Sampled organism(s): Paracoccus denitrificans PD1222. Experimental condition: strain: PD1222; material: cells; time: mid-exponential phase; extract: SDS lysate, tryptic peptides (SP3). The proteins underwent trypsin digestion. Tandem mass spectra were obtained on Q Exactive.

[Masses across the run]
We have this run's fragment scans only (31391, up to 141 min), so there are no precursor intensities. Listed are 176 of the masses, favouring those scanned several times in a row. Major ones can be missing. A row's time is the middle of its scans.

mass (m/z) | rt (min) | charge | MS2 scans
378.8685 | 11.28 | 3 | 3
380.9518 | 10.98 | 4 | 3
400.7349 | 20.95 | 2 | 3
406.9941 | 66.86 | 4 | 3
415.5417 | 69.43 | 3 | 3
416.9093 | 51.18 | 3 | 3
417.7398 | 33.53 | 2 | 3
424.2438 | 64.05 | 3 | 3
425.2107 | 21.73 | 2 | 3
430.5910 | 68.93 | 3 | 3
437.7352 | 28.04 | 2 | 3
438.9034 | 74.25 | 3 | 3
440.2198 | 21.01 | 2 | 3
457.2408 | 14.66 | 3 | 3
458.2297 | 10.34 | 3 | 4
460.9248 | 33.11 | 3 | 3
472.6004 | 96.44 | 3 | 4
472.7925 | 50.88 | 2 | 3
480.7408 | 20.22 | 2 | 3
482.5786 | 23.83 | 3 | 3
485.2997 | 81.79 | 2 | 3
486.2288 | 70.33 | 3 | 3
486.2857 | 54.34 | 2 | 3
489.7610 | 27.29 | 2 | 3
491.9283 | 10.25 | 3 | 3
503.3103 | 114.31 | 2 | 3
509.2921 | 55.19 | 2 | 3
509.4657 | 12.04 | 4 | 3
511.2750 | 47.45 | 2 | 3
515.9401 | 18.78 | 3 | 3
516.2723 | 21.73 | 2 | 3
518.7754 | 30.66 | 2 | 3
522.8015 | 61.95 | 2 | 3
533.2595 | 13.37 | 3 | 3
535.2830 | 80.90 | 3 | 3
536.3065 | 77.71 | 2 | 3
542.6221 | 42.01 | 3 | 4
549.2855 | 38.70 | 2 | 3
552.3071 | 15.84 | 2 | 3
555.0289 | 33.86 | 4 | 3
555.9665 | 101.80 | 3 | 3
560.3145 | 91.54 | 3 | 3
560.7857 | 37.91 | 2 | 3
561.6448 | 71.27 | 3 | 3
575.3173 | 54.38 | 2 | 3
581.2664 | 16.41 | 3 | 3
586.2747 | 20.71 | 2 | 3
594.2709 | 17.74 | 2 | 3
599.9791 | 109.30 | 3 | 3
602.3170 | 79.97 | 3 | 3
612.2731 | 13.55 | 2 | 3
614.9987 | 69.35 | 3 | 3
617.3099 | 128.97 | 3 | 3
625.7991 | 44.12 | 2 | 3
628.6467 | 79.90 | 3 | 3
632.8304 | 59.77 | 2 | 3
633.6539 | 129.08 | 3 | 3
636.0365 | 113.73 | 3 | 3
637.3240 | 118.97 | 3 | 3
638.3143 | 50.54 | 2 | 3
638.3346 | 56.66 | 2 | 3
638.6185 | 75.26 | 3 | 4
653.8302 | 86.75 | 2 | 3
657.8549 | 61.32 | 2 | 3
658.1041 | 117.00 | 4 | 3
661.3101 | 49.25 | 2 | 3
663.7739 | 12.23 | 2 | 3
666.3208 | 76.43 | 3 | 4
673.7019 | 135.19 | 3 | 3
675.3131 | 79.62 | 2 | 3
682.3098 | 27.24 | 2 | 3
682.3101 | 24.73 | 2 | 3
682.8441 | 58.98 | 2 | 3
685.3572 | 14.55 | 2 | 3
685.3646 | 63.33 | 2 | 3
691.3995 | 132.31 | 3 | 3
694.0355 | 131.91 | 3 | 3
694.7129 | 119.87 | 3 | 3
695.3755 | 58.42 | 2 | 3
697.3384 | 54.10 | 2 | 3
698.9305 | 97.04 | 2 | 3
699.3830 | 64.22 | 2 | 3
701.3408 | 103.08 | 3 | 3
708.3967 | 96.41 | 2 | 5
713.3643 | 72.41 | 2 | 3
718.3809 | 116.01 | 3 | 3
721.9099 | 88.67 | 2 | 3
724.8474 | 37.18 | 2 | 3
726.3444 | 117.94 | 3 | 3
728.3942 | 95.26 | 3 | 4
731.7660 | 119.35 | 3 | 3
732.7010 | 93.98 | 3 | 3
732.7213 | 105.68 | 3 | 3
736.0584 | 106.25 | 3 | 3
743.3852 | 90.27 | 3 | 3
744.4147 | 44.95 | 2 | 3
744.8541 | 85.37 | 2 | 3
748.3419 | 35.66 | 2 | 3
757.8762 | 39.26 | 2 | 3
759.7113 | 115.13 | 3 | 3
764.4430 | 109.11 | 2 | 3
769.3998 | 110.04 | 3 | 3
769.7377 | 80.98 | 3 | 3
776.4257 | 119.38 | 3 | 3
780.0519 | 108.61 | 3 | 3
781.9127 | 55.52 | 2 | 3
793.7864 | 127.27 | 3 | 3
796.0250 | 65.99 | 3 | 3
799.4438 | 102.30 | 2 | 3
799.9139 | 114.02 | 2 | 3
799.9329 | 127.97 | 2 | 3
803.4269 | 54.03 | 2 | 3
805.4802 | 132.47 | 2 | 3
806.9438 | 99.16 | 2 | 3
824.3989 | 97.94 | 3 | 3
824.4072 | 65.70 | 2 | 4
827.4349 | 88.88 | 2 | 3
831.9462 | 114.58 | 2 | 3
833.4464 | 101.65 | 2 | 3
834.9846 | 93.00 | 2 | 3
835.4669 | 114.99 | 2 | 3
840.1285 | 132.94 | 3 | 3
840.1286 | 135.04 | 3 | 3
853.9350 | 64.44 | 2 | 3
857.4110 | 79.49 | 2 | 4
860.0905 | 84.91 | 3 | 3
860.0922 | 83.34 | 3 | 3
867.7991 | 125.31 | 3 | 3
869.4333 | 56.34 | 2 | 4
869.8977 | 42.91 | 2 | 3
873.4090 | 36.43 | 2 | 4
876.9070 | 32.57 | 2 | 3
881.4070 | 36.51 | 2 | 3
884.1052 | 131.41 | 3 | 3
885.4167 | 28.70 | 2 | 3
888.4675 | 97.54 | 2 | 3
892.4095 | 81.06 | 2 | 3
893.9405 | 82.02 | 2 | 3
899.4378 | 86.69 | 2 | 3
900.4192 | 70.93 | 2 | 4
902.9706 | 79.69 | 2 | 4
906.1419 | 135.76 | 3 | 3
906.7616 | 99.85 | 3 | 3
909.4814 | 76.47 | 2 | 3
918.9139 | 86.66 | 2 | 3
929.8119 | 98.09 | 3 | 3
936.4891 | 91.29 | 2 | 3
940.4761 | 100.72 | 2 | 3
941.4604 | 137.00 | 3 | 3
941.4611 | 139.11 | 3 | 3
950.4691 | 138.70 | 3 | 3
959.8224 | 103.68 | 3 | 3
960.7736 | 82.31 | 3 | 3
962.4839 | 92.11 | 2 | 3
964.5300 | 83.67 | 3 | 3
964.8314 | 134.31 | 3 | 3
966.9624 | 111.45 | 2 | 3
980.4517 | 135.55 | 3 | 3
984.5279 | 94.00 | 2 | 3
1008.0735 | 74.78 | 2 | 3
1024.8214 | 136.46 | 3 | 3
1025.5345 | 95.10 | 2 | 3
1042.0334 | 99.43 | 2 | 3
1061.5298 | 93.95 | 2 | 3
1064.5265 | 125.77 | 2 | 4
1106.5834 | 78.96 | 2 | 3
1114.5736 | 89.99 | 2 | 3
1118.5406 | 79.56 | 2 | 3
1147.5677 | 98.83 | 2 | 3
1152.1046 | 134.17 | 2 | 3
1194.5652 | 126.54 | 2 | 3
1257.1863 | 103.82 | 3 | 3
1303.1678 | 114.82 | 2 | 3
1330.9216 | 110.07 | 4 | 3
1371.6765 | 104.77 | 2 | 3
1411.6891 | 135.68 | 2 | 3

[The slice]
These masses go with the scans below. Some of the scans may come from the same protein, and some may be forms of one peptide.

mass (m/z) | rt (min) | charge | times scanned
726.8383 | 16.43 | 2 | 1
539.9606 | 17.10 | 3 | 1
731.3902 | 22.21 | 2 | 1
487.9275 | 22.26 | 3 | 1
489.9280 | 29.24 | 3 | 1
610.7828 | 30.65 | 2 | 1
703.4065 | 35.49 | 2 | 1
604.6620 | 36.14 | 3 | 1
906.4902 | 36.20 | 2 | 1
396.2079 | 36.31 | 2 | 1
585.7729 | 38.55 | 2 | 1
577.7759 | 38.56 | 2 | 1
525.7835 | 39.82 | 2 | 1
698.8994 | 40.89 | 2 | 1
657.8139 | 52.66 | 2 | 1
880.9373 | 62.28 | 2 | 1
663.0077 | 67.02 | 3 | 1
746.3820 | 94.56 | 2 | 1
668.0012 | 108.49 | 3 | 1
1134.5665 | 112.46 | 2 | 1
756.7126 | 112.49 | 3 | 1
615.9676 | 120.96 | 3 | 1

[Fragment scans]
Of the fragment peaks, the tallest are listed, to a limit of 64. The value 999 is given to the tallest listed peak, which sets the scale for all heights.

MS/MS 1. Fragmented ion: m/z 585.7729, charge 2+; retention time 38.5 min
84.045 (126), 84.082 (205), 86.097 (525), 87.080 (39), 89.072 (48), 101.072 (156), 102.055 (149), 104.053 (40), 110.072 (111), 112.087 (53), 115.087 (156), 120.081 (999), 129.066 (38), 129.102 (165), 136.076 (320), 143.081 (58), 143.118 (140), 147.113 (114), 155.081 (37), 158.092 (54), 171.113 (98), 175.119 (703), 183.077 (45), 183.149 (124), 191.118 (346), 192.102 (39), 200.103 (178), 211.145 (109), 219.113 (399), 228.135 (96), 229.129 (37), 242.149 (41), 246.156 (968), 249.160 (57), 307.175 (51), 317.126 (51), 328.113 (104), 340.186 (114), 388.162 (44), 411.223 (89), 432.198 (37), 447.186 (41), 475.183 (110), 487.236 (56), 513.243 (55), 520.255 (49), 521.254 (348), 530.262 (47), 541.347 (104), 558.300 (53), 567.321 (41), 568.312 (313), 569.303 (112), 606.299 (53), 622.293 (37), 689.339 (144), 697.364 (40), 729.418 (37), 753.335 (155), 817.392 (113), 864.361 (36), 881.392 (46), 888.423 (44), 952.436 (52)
Match: FAAQM[Oxidation]TQMAR
Confidence: likely, 70%
Runners-up: FAAQMTQM[Oxidation]AR - unlikely, 30%
Fragment assignments, assuming the first:
imm F	120.081
y2	246.156
y1	175.119
b2	219.113
a2	191.118
int AQ	200.103
imm Q	101.072
int AA-CO	115.087
y6	753.335
y6-CH4SO	689.339
imm Q-NH3	84.045
int AA	143.081
y1-NH3	158.092
y5	606.299
imm R-NH3	112.087
y8	952.436
y7	881.392
imm M	104.053
y7-H2O++	432.198
y2-NH3	229.129

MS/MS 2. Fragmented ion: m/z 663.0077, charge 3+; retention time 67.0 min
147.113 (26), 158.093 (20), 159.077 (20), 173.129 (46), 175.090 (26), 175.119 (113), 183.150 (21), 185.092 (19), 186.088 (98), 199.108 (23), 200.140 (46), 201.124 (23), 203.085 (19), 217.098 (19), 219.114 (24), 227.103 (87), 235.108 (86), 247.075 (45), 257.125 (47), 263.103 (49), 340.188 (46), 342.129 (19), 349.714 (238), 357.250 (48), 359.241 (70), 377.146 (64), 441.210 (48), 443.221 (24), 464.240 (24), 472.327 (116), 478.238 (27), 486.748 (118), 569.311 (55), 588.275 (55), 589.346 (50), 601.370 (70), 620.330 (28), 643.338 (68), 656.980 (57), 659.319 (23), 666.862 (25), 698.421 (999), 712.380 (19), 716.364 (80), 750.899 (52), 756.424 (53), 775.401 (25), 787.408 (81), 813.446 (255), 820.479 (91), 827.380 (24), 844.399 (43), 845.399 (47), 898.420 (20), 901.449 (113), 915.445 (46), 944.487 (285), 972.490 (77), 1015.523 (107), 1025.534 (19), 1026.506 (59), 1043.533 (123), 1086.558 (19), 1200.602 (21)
Match: KPGTGQFANAAMDPEILAR
Confidence: confident, 99%
Fragment assignments:
y6	698.421
y8	944.487
y7	813.446
y6++	349.714
b11	1043.533
b10++	486.748
y4	472.327
y1	175.119
b9	901.449
y9	1015.523
int GQ	186.088
int PE	227.103
b8	787.408
b7	716.364
b10	972.490
y5	601.370
y3	359.241
b11-NH3	1026.506
b6	569.311
int PGTGQF	588.275
int PGTGQ	441.210
int ANA	257.125
int PEI	340.188
int MD	247.075
y16-NH3++	844.399
b10-NH3++	478.238
int AM-CO	175.090
y8-NH3++	464.240
int FA	219.114
int PE-CO	199.108
y11	1200.602
y1-NH3	158.093
int GT	159.077
y10	1086.558
int AM	203.085
int DPE	342.129

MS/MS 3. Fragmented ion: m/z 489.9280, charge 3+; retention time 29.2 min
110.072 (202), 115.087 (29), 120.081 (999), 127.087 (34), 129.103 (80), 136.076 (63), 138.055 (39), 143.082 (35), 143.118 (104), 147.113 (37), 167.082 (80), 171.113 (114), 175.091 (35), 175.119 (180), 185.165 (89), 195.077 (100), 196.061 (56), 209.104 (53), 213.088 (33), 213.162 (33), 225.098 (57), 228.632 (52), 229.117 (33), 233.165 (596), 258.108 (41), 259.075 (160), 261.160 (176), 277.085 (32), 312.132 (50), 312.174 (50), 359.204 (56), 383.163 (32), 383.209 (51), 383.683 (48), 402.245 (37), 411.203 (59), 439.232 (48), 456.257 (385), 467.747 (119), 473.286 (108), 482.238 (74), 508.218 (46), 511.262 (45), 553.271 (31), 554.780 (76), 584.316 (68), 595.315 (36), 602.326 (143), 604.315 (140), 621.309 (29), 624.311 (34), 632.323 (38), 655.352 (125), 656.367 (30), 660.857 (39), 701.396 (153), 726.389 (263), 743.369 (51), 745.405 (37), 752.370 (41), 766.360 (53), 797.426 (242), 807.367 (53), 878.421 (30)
Match: FLVSSHAAAQPPSR
Confidence: confident, 99%
Fragment assignments:
imm F	120.081
a2	233.165
y4	456.257
y7	726.389
y8	797.426
imm H	110.072
y1	175.119
b2	261.160
y12++	604.315
y6	655.352
y9++	467.747
int LV-CO	185.165
y11++	554.780
y5	584.316
int SH	225.098
y3	359.204
int HA	209.104
y4++	228.632
int SSH	312.132
y4-NH3	439.232
y10++	511.262
y13++	660.857
int AA	143.082
int LV	213.162
int AA-CO	115.087

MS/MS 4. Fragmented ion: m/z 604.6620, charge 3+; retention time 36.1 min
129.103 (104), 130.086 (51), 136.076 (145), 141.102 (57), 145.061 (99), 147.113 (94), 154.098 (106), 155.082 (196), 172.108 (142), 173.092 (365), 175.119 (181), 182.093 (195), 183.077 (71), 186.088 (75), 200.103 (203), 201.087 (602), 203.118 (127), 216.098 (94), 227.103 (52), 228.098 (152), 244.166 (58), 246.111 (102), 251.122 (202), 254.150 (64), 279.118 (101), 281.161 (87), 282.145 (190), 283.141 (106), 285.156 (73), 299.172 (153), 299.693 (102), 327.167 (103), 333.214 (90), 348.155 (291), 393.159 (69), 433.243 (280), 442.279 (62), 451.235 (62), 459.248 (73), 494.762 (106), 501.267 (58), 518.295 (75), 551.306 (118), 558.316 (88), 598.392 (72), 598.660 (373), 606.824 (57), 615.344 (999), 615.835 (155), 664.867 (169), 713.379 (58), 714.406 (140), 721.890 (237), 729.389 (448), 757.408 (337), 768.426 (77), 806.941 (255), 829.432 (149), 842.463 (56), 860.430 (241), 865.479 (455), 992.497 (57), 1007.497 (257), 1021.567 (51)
Match: QAVANVQLSTSDRPVAR
Confidence: confident, 99%
Fragment assignments:
parent-H2O+++	598.660
y14++	757.408
y15++	806.941
y13++	721.890
b2	200.103
b2-H2O	182.093
b3-NH3	282.145
y1	175.119
y12++	664.867
b3	299.172
a2	172.108
y10++	551.306
y9++	494.762
y5++	299.693
b3-H2O	281.161
int VAN	285.156
b2-NH3	183.077
y4	442.279
y13-NH3++	713.379
y11-NH3++	606.824
y16++	842.463
Looks chimeric with: AEFMNPGQSVK (2+, m/z 604.29): y1 147.113, b2 201.087, y3 333.214, b3 348.155, y5 518.295, y6 615.344, y7 729.389, y8 860.430, y9 1007.497

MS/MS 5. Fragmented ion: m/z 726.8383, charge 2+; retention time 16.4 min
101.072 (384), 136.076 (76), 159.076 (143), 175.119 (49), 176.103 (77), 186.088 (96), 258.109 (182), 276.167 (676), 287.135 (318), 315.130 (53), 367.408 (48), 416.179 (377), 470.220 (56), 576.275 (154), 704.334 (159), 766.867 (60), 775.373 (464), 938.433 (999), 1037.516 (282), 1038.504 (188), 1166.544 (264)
Match: TGQEVYAQNADTR
Confidence: confident, 99%
Fragment assignments:
y8	938.433
y2	276.167
y7	775.373
imm Q	101.072
b4	416.179
b3	287.135
y10	1166.544
int QE	258.109
y6	704.334
y5	576.275
b2	159.076
int GQ	186.088
imm Y	136.076
int GQE	315.130
y1	175.119

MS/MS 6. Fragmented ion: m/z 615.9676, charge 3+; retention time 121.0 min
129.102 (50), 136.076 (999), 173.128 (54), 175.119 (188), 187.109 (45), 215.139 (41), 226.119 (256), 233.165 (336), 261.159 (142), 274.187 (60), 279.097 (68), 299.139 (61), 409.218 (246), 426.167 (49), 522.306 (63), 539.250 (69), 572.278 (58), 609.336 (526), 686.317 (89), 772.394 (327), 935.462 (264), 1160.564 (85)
Match: LFYDFPQYYSIFSR
Confidence: confident, 99%
Fragment assignments:
imm Y	136.076
y5	609.336
a2	233.165
y6	772.394
y7	935.462
int PQ	226.119
y3	409.218
y1	175.119
b2	261.159
b5	686.317
y9	1160.564
b4	539.250
int YD	279.097
y4	522.306
y9-NH3++	572.278
int FYD	426.167

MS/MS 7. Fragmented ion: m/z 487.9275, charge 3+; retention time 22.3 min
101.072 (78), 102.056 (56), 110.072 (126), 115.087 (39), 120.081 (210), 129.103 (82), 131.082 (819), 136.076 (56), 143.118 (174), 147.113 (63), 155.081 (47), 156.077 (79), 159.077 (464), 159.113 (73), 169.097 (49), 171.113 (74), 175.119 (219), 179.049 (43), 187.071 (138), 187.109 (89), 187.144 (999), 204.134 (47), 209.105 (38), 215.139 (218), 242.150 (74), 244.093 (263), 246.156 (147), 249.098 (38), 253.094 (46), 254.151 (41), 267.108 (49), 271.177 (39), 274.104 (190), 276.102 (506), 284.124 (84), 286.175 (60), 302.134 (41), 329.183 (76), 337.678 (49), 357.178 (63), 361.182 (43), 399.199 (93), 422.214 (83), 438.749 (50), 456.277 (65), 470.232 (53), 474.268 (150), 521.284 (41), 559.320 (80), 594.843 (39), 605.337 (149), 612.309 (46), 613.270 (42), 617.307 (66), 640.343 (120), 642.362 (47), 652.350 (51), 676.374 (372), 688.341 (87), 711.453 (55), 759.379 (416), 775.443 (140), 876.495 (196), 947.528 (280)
Match: SADAGIATVASTNKR
Confidence: confident, 99%
Fragment assignments:
a2	131.082
b2	159.077
y6	676.374
y9	947.528
int DAG	244.093
y1	175.119
y8	876.495
b3	274.104
y9++	474.268
y5	605.337
y7	775.443
y11++	559.320
int AGI	242.150
int DAGI	357.178
int IAT	286.175
y13++	652.350
y8++	438.749
y12++	594.843

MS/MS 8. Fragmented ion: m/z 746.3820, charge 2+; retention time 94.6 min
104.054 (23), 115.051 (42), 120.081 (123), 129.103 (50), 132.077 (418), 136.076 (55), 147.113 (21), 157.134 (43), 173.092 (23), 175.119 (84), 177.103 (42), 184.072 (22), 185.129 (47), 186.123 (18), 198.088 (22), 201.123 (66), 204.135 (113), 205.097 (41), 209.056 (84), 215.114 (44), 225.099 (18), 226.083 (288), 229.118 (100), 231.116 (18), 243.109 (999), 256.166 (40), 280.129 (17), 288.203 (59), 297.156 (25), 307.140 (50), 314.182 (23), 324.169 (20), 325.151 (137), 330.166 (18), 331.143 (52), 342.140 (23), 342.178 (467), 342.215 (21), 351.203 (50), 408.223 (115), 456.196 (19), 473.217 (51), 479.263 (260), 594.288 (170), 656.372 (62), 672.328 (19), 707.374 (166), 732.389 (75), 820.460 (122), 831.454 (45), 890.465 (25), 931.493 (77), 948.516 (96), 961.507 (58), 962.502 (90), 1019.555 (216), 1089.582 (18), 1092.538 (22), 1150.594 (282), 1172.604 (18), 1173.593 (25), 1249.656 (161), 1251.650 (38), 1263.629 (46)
Match: NQVMAQLLDAGFGK
Confidence: confident, 99%
Fragment assignments:
b2	243.109
b3	342.178
b2-NH3	226.083
y11	1150.594
y5	479.263
y10	1019.555
y6	594.288
y7	707.374
y12	1249.656
b3-NH3	325.151
imm F	120.081
y8	820.460
y4	408.223
y2	204.135
int LD	229.118
y9	948.516
y9-NH3	931.493
int LD-CO	201.123
int MAQ	331.143
b4	473.217
y3	351.203
y1-H2O	129.103
a2	215.114
int GF-CO	177.103
int GF	205.097
imm M	104.054
a3	314.182
y1	147.113
b3-H2O	324.169
b4-NH3	456.196
b2-H2O	225.099
y2-H2O	186.123
int VM	231.116

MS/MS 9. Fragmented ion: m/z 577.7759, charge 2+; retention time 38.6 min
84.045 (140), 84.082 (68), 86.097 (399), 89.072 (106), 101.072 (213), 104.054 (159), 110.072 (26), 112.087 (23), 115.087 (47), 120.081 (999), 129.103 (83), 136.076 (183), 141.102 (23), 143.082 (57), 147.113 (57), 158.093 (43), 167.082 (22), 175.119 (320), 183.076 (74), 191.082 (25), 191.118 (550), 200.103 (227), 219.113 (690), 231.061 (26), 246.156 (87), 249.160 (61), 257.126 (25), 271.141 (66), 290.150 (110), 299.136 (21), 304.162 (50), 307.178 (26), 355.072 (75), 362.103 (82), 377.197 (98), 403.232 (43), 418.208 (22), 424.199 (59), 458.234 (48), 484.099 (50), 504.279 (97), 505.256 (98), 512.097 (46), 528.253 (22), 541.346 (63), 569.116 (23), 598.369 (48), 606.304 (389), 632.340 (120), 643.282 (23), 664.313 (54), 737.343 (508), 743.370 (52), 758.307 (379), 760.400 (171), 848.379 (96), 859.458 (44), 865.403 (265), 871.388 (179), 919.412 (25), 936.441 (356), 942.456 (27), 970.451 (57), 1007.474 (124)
Match: FAAQMTQMAR
Confidence: confident, 99%
Fragment assignments:
imm F	120.081
b2	219.113
a2	191.118
y6	737.343
y5	606.304
y8	936.441
y1	175.119
y7	865.403
int AQ	200.103
imm Q	101.072
imm M	104.054
imm Q-NH3	84.045
y9	1007.474
b3	290.150
y4	505.256
y3	377.197
y7-NH3	848.379
y2	246.156
int AAQ	271.141
y7-H2O++	424.199
int AA	143.082
int AA-CO	115.087
y1-NH3	158.093
y8-NH3	919.412
imm R-NH3	112.087
b4	418.208

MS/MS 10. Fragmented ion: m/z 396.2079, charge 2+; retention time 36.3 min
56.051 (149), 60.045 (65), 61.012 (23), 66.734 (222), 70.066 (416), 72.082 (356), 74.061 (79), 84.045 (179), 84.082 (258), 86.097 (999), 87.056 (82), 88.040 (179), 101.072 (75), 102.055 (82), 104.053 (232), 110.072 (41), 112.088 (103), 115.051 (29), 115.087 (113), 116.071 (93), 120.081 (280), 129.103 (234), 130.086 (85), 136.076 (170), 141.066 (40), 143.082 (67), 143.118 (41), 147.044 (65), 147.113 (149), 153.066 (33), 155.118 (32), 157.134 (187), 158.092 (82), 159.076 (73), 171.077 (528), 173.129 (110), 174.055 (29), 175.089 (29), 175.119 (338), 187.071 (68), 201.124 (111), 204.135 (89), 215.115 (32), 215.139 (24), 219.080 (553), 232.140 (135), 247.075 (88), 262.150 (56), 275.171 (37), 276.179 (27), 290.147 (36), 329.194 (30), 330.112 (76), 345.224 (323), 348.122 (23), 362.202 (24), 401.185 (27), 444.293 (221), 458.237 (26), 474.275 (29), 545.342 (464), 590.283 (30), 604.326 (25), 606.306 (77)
Match: DMTVLGR
Confidence: confident, 99%
Fragment assignments:
imm L/I	86.097
a2	219.080
y5	545.342
imm V	72.082
y1	175.119
y3	345.224
imm M	104.053
y4	444.293
a1	88.040
y2	232.140
int TV	201.124
int TV-CO	173.129
imm R-NH3	112.088
b2	247.075
y1-NH3	158.092
imm T	74.061
b3-H2O	330.112
y2-NH3	215.115
b3	348.122

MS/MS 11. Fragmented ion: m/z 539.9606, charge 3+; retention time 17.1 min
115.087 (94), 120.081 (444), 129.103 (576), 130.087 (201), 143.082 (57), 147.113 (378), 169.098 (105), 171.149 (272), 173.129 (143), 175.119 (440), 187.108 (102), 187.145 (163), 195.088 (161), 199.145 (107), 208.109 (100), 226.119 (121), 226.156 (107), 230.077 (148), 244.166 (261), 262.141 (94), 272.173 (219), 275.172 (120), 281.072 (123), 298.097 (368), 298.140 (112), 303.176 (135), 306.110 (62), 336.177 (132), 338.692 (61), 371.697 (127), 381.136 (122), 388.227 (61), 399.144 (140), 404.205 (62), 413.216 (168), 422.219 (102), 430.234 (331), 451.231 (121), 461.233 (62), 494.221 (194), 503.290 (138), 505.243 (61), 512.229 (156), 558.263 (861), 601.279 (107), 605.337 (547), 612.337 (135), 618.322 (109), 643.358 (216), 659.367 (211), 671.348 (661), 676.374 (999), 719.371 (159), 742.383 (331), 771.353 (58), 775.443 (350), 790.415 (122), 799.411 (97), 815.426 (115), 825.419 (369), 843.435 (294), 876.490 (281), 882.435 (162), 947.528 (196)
Against scan 7, the neutral mass is about 156.10 Da heavier. Shared peaks include that scan's y1, y5, y6, y7, y8 and y9.
Match: RSADAGIATVASTNKR
Confidence: probable, 90%
Fragment assignments:
y6	676.374
b6	558.263
b7	671.348
y5	605.337
y1	175.119
b9-H2O	825.419
y7	775.443
y8-NH3++	430.234
b8	742.383
b9	843.435
y8	876.490
y9	947.528
b9-H2O++	413.216
b7++	336.177
b8++	371.697
b9++	422.219
y6++	338.692
y7++	388.227

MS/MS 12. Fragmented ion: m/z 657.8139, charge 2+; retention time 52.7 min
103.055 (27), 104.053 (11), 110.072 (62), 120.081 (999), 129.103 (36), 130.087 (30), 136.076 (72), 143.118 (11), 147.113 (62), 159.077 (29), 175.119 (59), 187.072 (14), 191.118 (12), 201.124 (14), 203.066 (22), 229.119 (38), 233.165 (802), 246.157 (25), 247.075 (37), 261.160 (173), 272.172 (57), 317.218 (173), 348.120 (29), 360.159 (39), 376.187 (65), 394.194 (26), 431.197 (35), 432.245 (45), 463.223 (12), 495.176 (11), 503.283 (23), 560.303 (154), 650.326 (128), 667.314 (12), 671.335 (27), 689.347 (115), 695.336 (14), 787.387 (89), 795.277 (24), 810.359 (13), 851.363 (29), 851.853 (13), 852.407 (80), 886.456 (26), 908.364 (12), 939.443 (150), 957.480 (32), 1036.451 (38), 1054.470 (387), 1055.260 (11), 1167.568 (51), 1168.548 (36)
Match: FLDSYEGADGIK
Confidence: confident, 99%
Fragment assignments:
imm F	120.081
a2	233.165
y10	1054.470
b2	261.160
y3	317.218
y6	560.303
y9	939.443
y7	689.347
y8	852.407
imm Y	136.076
b3	376.187
y1	147.113
y4	432.245
y10-H2O	1036.451
int LD	229.119
y1-H2O	129.103
y1-NH3	130.087
int EG-CO	159.077
y7-H2O	671.335
y5	503.283
int DS	203.066
int LD-CO	201.124
int EG	187.072
b4	463.223
int DSYE	495.176

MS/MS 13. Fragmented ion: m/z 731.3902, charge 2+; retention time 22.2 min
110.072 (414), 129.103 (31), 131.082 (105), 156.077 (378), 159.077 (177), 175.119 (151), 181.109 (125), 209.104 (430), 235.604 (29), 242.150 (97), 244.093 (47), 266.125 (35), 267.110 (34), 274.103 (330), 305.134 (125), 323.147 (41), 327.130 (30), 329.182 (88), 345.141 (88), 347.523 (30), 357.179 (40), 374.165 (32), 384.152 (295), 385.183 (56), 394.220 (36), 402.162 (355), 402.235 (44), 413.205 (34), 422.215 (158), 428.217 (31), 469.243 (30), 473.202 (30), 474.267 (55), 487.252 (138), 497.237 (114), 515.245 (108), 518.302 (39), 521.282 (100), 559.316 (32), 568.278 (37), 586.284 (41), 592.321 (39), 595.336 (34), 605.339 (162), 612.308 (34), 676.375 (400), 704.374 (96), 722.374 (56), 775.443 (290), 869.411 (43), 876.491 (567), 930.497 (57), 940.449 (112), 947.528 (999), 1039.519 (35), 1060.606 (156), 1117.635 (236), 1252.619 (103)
Same neutral mass as scan 7, in a different charge state and at about the same time. Recurring here: that scan's y1, y5, y6, y7, y8, y9, y9++ and y11++.
Match: SADAGIATVASTNKR
Confidence: confident, 99%
Fragment assignments:
y9	947.528
y8	876.491
y6	676.375
b5	402.162
b3	274.103
b5-H2O	384.152
y7	775.443
y11	1117.635
b2	159.077
y5	605.339
y10	1060.606
y1	175.119
a6	487.252
b6-H2O	497.237
b6	515.245
a2	131.082
int AGI	242.150
b4	345.141
y9-NH3	930.497
y9++	474.267
int DAG	244.093
b7	586.284
int DAGI	357.179
y4	518.302
b7-H2O	568.278
a5	374.165
y11++	559.316
b4-H2O	327.130

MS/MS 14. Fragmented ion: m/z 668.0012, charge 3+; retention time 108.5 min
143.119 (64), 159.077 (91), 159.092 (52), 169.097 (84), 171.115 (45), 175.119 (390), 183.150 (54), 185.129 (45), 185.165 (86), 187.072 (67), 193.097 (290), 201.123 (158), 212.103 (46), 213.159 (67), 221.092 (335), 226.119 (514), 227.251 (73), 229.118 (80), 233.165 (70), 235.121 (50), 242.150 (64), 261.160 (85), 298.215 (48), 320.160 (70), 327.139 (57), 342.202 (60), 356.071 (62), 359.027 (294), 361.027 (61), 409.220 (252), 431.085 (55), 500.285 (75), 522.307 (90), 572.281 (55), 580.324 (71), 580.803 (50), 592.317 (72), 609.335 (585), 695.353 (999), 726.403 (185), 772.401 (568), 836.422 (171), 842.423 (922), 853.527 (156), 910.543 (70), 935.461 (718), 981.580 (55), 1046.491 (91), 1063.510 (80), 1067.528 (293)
Relative to scan 6, the neutral mass is about 156.10 Da heavier. The peaks in common include that scan's y1, y3, y4, y5, y6 and y7. Moved by the same mass: that scan's b4 to 695.353 (b5 here), b5 to 842.423 (b6 here).
Match: RLFYDFPQYYSIFSR
Confidence: confident, 99%
Fragment assignments:
b5	695.353
b6	842.423
y7	935.461
y5	609.335
y6	772.401
int PQ	226.119
y1	175.119
b8	1067.528
y3	409.220
int SI	201.123
y8-NH3	1046.491
y4	522.307
int LF	261.160
y8	1063.510
y5-NH3	592.317
b4	580.324
int LF-CO	233.165
y9-NH3++	572.281

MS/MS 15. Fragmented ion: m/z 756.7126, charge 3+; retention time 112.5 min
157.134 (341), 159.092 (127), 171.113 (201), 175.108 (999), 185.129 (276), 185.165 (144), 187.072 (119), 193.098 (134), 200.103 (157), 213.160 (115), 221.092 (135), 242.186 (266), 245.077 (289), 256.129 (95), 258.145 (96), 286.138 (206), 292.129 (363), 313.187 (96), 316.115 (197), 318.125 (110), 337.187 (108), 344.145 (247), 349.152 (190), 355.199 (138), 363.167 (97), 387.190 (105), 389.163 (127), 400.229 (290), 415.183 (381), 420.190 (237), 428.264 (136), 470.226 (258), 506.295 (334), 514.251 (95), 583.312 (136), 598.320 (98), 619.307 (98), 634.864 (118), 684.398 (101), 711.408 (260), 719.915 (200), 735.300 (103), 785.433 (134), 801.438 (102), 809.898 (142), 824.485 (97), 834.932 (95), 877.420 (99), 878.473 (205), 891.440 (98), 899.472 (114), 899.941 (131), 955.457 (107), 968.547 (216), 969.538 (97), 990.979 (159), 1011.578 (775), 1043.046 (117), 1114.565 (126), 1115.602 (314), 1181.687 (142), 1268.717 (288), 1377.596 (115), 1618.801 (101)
Match: IKPASVDLSGFMDEAGYQALVG
Confidence: probable, 90%
Fragment assignments:
y2	175.108
int SGF	292.129
b11	1115.602
b2	242.186
b7	711.408
int PASVD	470.226
int AGYQ	420.190
b10	968.547
int DEA	316.115
int GYQ	349.152
b19++	990.979
b16++	809.898
int PASV	355.199
int PASVDL	583.312
b18++	955.457
b16	1618.801
b17++	891.440
int YQA	363.167
b8	824.485
int QAL	313.187
int ASV	258.145
int PAS	256.129

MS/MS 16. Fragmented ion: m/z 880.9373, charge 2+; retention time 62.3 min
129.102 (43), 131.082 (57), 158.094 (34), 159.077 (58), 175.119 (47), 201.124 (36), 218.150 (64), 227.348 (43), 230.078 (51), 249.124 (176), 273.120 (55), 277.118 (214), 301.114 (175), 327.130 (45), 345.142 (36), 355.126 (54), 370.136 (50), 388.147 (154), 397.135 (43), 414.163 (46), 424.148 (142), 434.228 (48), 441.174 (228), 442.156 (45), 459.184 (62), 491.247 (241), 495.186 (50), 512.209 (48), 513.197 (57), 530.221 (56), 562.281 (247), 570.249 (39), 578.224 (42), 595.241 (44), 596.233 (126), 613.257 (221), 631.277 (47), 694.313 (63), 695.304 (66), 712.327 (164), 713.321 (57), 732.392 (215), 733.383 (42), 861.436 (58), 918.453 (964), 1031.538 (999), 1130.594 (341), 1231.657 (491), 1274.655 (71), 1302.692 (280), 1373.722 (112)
Match: SANDAATVIGEGLAGSEAK
Confidence: confident, 99%
Fragment assignments:
y11	1031.538
y10	918.453
y13	1231.657
y14	1302.692
y6	562.281
y5	491.247
b5-H2O	441.174
b7-H2O	613.257
y8	732.392
int AND	301.114
b8-H2O	712.327
b4	388.147
y15	1373.722
y2	218.150
b5	459.184
b2	159.077
y9	861.436
a2	131.082
b6-NH3	513.197
b6	530.221
b3	273.120
int ND	230.078
b4-H2O	370.136
y4	434.228
b6-H2O	512.209
b5-NH3	442.156
y1-H2O	129.102
int AGSE	345.142
y2-NH3	201.124

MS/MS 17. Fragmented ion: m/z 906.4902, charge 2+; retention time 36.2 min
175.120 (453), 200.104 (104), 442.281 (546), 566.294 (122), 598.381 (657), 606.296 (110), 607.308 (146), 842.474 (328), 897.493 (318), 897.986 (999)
Same neutral mass as scan 4, in a different charge state and at about the same time. The peaks in common include that scan's b2, y1 and y4.
Match: QAVANVQLSTSDRPVAR
Confidence: probable, 90%
Fragment assignments:
parent-NH3++	897.986
y5	598.381
y4	442.281
y1	175.120
parent-H2O++	897.493
b6-NH3	566.294
b2	200.104

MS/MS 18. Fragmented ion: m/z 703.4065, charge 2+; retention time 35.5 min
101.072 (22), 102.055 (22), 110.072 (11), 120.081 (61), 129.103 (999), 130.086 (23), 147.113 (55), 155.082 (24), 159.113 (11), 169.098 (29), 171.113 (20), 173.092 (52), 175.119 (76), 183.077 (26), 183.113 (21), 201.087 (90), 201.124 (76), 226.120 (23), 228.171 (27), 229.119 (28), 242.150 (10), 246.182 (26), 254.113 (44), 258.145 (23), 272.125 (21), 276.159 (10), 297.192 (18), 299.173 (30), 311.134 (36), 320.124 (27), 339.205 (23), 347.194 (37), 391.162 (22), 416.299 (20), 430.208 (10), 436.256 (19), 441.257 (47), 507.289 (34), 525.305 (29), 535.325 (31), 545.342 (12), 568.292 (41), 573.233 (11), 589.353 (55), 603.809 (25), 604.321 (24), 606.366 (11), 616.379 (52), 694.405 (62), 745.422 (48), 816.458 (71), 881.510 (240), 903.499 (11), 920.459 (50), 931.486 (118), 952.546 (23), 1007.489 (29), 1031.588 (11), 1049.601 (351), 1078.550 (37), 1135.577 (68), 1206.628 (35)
Match: EVKPAPPQLVAEK
Confidence: confident, 99%
Fragment assignments:
y1-H2O	129.103
y10	1049.601
y8	881.510
a2	201.124
parent-H2O++	694.405
y1	147.113
y11++	589.353
y8++	441.257
y3	347.194
b5-H2O	507.289
int PPQLV	535.325
b5	525.305
b2	229.119
y2-H2O	258.145
b3-H2O	339.205
y1-NH3	130.086
y9	952.546
imm Q	101.072
a1	102.055
b4-H2O	436.256
int KPA	297.192
int PPQLVA	606.366
y10-H2O	1031.588
y2	276.159
Looks chimeric with: EAAGFDAEAEIKR (2+, m/z 703.85): y1 175.119, b2 201.087, b3 272.125, y3 416.299, y4 545.342, y5 616.379, y6 745.422, y7 816.458, y8 931.486, y9 1078.550, y10 1135.577

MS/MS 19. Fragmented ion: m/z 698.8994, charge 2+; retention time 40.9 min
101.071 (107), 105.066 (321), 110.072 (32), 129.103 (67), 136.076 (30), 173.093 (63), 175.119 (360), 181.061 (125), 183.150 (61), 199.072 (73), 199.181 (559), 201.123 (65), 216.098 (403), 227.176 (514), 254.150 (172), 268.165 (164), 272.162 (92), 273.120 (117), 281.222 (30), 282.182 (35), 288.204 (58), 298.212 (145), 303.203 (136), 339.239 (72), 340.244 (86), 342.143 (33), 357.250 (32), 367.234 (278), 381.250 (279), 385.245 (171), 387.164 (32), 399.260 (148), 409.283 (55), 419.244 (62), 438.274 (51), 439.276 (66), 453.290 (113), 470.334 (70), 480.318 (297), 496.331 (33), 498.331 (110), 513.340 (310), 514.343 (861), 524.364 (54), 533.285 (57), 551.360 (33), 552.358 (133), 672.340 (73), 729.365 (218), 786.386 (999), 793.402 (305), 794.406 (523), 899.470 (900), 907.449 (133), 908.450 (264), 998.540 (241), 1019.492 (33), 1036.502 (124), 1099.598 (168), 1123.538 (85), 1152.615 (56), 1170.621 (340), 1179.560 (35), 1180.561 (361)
Match: IIATVLGGTSTAHR
Confidence: confident, 99%
Fragment assignments:
y8	786.386
y9	899.470
a2	199.181
b2	227.176
y1	175.119
y12	1170.621
b5-H2O	480.318
b4-H2O	381.250
y10	998.540
y7	729.365
int ATV-H2O	254.150
int IATV	385.245
y11	1099.598
b4	399.260
b3	298.212
b5	498.331
int ATV	272.162
y6	672.340
a5	470.334
int TV	201.123
int AT	173.093
y12-H2O	1152.615
imm H	110.072
Looks chimeric with: SQGSQNPYNMIR (2+, m/z 697.83): b2 216.098, b3 273.120, y2 288.204, y3 419.244, y4 533.285, y6 793.402, y7 907.449, y10 1179.560

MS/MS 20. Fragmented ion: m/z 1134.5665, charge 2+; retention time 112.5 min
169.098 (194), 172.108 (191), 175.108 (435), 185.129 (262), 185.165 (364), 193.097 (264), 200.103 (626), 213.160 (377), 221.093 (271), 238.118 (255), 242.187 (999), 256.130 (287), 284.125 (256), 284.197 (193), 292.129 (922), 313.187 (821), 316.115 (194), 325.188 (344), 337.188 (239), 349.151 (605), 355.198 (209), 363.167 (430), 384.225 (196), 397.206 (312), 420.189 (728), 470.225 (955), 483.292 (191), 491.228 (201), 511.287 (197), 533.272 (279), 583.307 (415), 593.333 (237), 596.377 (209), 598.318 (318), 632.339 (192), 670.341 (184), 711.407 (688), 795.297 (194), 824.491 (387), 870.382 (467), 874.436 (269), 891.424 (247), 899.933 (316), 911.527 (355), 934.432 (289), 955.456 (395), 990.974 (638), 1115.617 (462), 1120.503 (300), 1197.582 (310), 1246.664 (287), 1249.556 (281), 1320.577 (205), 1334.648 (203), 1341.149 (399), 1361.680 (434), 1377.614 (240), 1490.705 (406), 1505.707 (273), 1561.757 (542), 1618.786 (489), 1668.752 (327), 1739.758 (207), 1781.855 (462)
The same neutral mass as scan 15, in a different charge state and at about the same time. The peaks in common include scan 15's b7, b8, b11, b16, b17++, b18++, b19++ and y2.
Match: IKPASVDLSGFMDEAGYQALVG
Confidence: confident, 99%
Fragment assignments:
b2	242.187
int PASVD	470.225
int SGF	292.129
int QAL	313.187
int AGYQ	420.189
b7	711.407
b19++	990.974
int GYQ	349.151
b15	1561.757
b16	1618.786
b11	1115.617
b17	1781.855
y2	175.108
b13	1361.680
int YQA	363.167
int PASVDL	583.307
b14	1490.705
b18++	955.456
b8	824.491
b9	911.527
int PAS	256.130
b12	1246.664
int PAS-H2O	238.118
b17++	891.424
b6	596.377
int PASV	355.198
int KPAS	384.225
int DEA	316.115
int ALV	284.197

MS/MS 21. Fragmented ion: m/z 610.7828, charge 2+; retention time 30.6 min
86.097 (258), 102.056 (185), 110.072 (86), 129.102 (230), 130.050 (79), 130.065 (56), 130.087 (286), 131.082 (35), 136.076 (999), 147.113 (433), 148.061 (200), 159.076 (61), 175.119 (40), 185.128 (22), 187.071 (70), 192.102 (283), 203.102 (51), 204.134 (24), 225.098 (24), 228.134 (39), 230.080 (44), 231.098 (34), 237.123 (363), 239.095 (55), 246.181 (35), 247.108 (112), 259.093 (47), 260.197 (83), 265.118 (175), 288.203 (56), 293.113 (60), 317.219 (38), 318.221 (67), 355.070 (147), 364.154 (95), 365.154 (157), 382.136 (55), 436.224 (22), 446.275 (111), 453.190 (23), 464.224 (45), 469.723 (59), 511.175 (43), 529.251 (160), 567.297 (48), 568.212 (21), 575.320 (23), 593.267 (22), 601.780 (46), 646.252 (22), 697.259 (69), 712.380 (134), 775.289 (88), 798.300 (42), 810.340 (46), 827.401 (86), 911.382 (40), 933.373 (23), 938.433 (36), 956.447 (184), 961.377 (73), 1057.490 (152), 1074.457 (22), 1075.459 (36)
Match: YTEDHEWLK
Confidence: confident, 99%
Fragment assignments:
imm Y	136.076
y1	147.113
a2	237.123
y1-NH3	130.087
imm L/I	86.097
y1-H2O	129.102
imm E	102.056
y7	956.447
b2	265.118
y8++	529.251
y8	1057.490
y5	712.380
b2-H2O	247.108
y3	446.275
b6	775.289
imm H	110.072
y6	827.401
y2	260.197
b7	961.377
y7-H2O++	469.723
int EDH	382.136
int TE-CO	203.102
parent-H2O++	601.780
int EDHE	511.175
y7-H2O	938.433
int TE	231.098
int HEW	453.190
y4	575.320
a7	933.373
b8	1074.457
b5	646.252
int DHEW	568.212

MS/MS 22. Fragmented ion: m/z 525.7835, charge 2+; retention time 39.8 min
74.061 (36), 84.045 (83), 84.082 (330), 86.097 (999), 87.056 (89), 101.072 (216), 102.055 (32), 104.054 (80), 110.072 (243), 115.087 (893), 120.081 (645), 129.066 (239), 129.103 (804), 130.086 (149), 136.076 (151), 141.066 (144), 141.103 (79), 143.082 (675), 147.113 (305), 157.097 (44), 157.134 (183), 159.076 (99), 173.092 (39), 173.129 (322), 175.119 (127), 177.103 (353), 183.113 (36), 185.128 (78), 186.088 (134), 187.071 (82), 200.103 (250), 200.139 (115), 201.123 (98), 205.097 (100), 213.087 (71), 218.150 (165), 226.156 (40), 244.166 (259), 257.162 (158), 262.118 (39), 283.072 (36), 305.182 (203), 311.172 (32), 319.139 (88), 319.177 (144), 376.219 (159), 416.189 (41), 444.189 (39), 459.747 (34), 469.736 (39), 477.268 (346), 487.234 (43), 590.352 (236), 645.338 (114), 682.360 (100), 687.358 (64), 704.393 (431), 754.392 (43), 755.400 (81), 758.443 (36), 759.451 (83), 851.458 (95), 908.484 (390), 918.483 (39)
Match: AAGFNLTASAK
Confidence: confident, 99%
Fragment assignments:
imm L/I	86.097
a2	115.087
y1-H2O	129.103
b2	143.082
imm F	120.081
y7	704.393
y9	908.484
int GF-CO	177.103
y5	477.268
imm K-NH3	84.082
y1	147.113
b3	200.103
int AG	129.066
y6	590.352
int AG-CO	101.072
y3	305.182
y2	218.150
y4	376.219
y1-NH3	130.086
int AS-H2O	141.066
y2-H2O	200.139
int GF	205.097
int AS	159.076
y2-NH3	201.123
y8	851.458
imm N	87.056
int GFN	319.139
b5-NH3	444.189
int FN	262.118
int TA	173.092
imm T	74.061

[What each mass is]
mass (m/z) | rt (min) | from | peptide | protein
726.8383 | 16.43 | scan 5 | TGQEVYAQNADTR | Serine-type D-Ala-D-Ala carboxypeptidase (A1B2W0)
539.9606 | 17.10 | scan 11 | RSADAGIATVASTNKR | Serine-type D-Ala-D-Ala carboxypeptidase (A1B2W0)
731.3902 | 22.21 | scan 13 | SADAGIATVASTNKR | Serine-type D-Ala-D-Ala carboxypeptidase (A1B2W0)
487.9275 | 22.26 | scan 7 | SADAGIATVASTNKR | Serine-type D-Ala-D-Ala carboxypeptidase (A1B2W0)
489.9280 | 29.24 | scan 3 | FLVSSHAAAQPPSR | Serine-type D-Ala-D-Ala carboxypeptidase (A1B2W0)
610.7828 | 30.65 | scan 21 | YTEDHEWLK | gcvH
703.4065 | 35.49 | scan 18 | EVKPAPPQLVAEK | Serine-type D-Ala-D-Ala carboxypeptidase (A1B2W0)
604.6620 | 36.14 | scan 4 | QAVANVQLSTSDRPVAR | Serine-type D-Ala-D-Ala carboxypeptidase (A1B2W0)
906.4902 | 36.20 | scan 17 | QAVANVQLSTSDRPVAR | Serine-type D-Ala-D-Ala carboxypeptidase (A1B2W0)
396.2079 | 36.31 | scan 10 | DMTVLGR | Serine-type D-Ala-D-Ala carboxypeptidase (A1B2W0)
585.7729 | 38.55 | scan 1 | FAAQM[Oxidation]TQMAR (site uncertain) | Serine-type D-Ala-D-Ala carboxypeptidase (A1B2W0)
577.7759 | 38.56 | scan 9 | FAAQMTQMAR | Serine-type D-Ala-D-Ala carboxypeptidase (A1B2W0)
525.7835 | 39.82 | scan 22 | AAGFNLTASAK | Serine-type D-Ala-D-Ala carboxypeptidase (A1B2W0)
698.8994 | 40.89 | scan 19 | IIATVLGGTSTAHR | Serine-type D-Ala-D-Ala carboxypeptidase (A1B2W0)
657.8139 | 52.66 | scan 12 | FLDSYEGADGIK | Serine-type D-Ala-D-Ala carboxypeptidase (A1B2W0)
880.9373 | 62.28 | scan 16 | SANDAATVIGEGLAGSEAK | Serine-type D-Ala-D-Ala carboxypeptidase (A1B2W0)
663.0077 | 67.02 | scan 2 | KPGTGQFANAAMDPEILAR | Serine-type D-Ala-D-Ala carboxypeptidase (A1B2W0)
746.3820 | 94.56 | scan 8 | NQVMAQLLDAGFGK | Serine-type D-Ala-D-Ala carboxypeptidase (A1B2W0)
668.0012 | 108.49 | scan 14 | RLFYDFPQYYSIFSR | Serine-type D-Ala-D-Ala carboxypeptidase (A1B2W0)
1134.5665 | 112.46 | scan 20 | IKPASVDLSGFMDEAGYQALVG | gcvH
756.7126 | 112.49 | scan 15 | IKPASVDLSGFMDEAGYQALVG | gcvH
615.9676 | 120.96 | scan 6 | LFYDFPQYYSIFSR | Serine-type D-Ala-D-Ala carboxypeptidase (A1B2W0)

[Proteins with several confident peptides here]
- Scans 1, 2, 3, 4, 5, 6, 7, 8, 9, 10, 11, 12, 13, 14, 16, 17, 18, 19 and 22: 16 peptides of Serine-type D-Ala-D-Ala carboxypeptidase (Pden_1757, A1B2W0). These scans cover residues 50-62, 92-105, 127-155, 181-230, 236-246, 252-279, 286-298, 313-329 and 372-390 of its 568 residues.
- Scans 15, 20 and 21: 2 peptides of Glycine cleavage system H protein (gcvH, A1B4J3). These scans cover residues 4-12 and 97-118 of its 118 residues.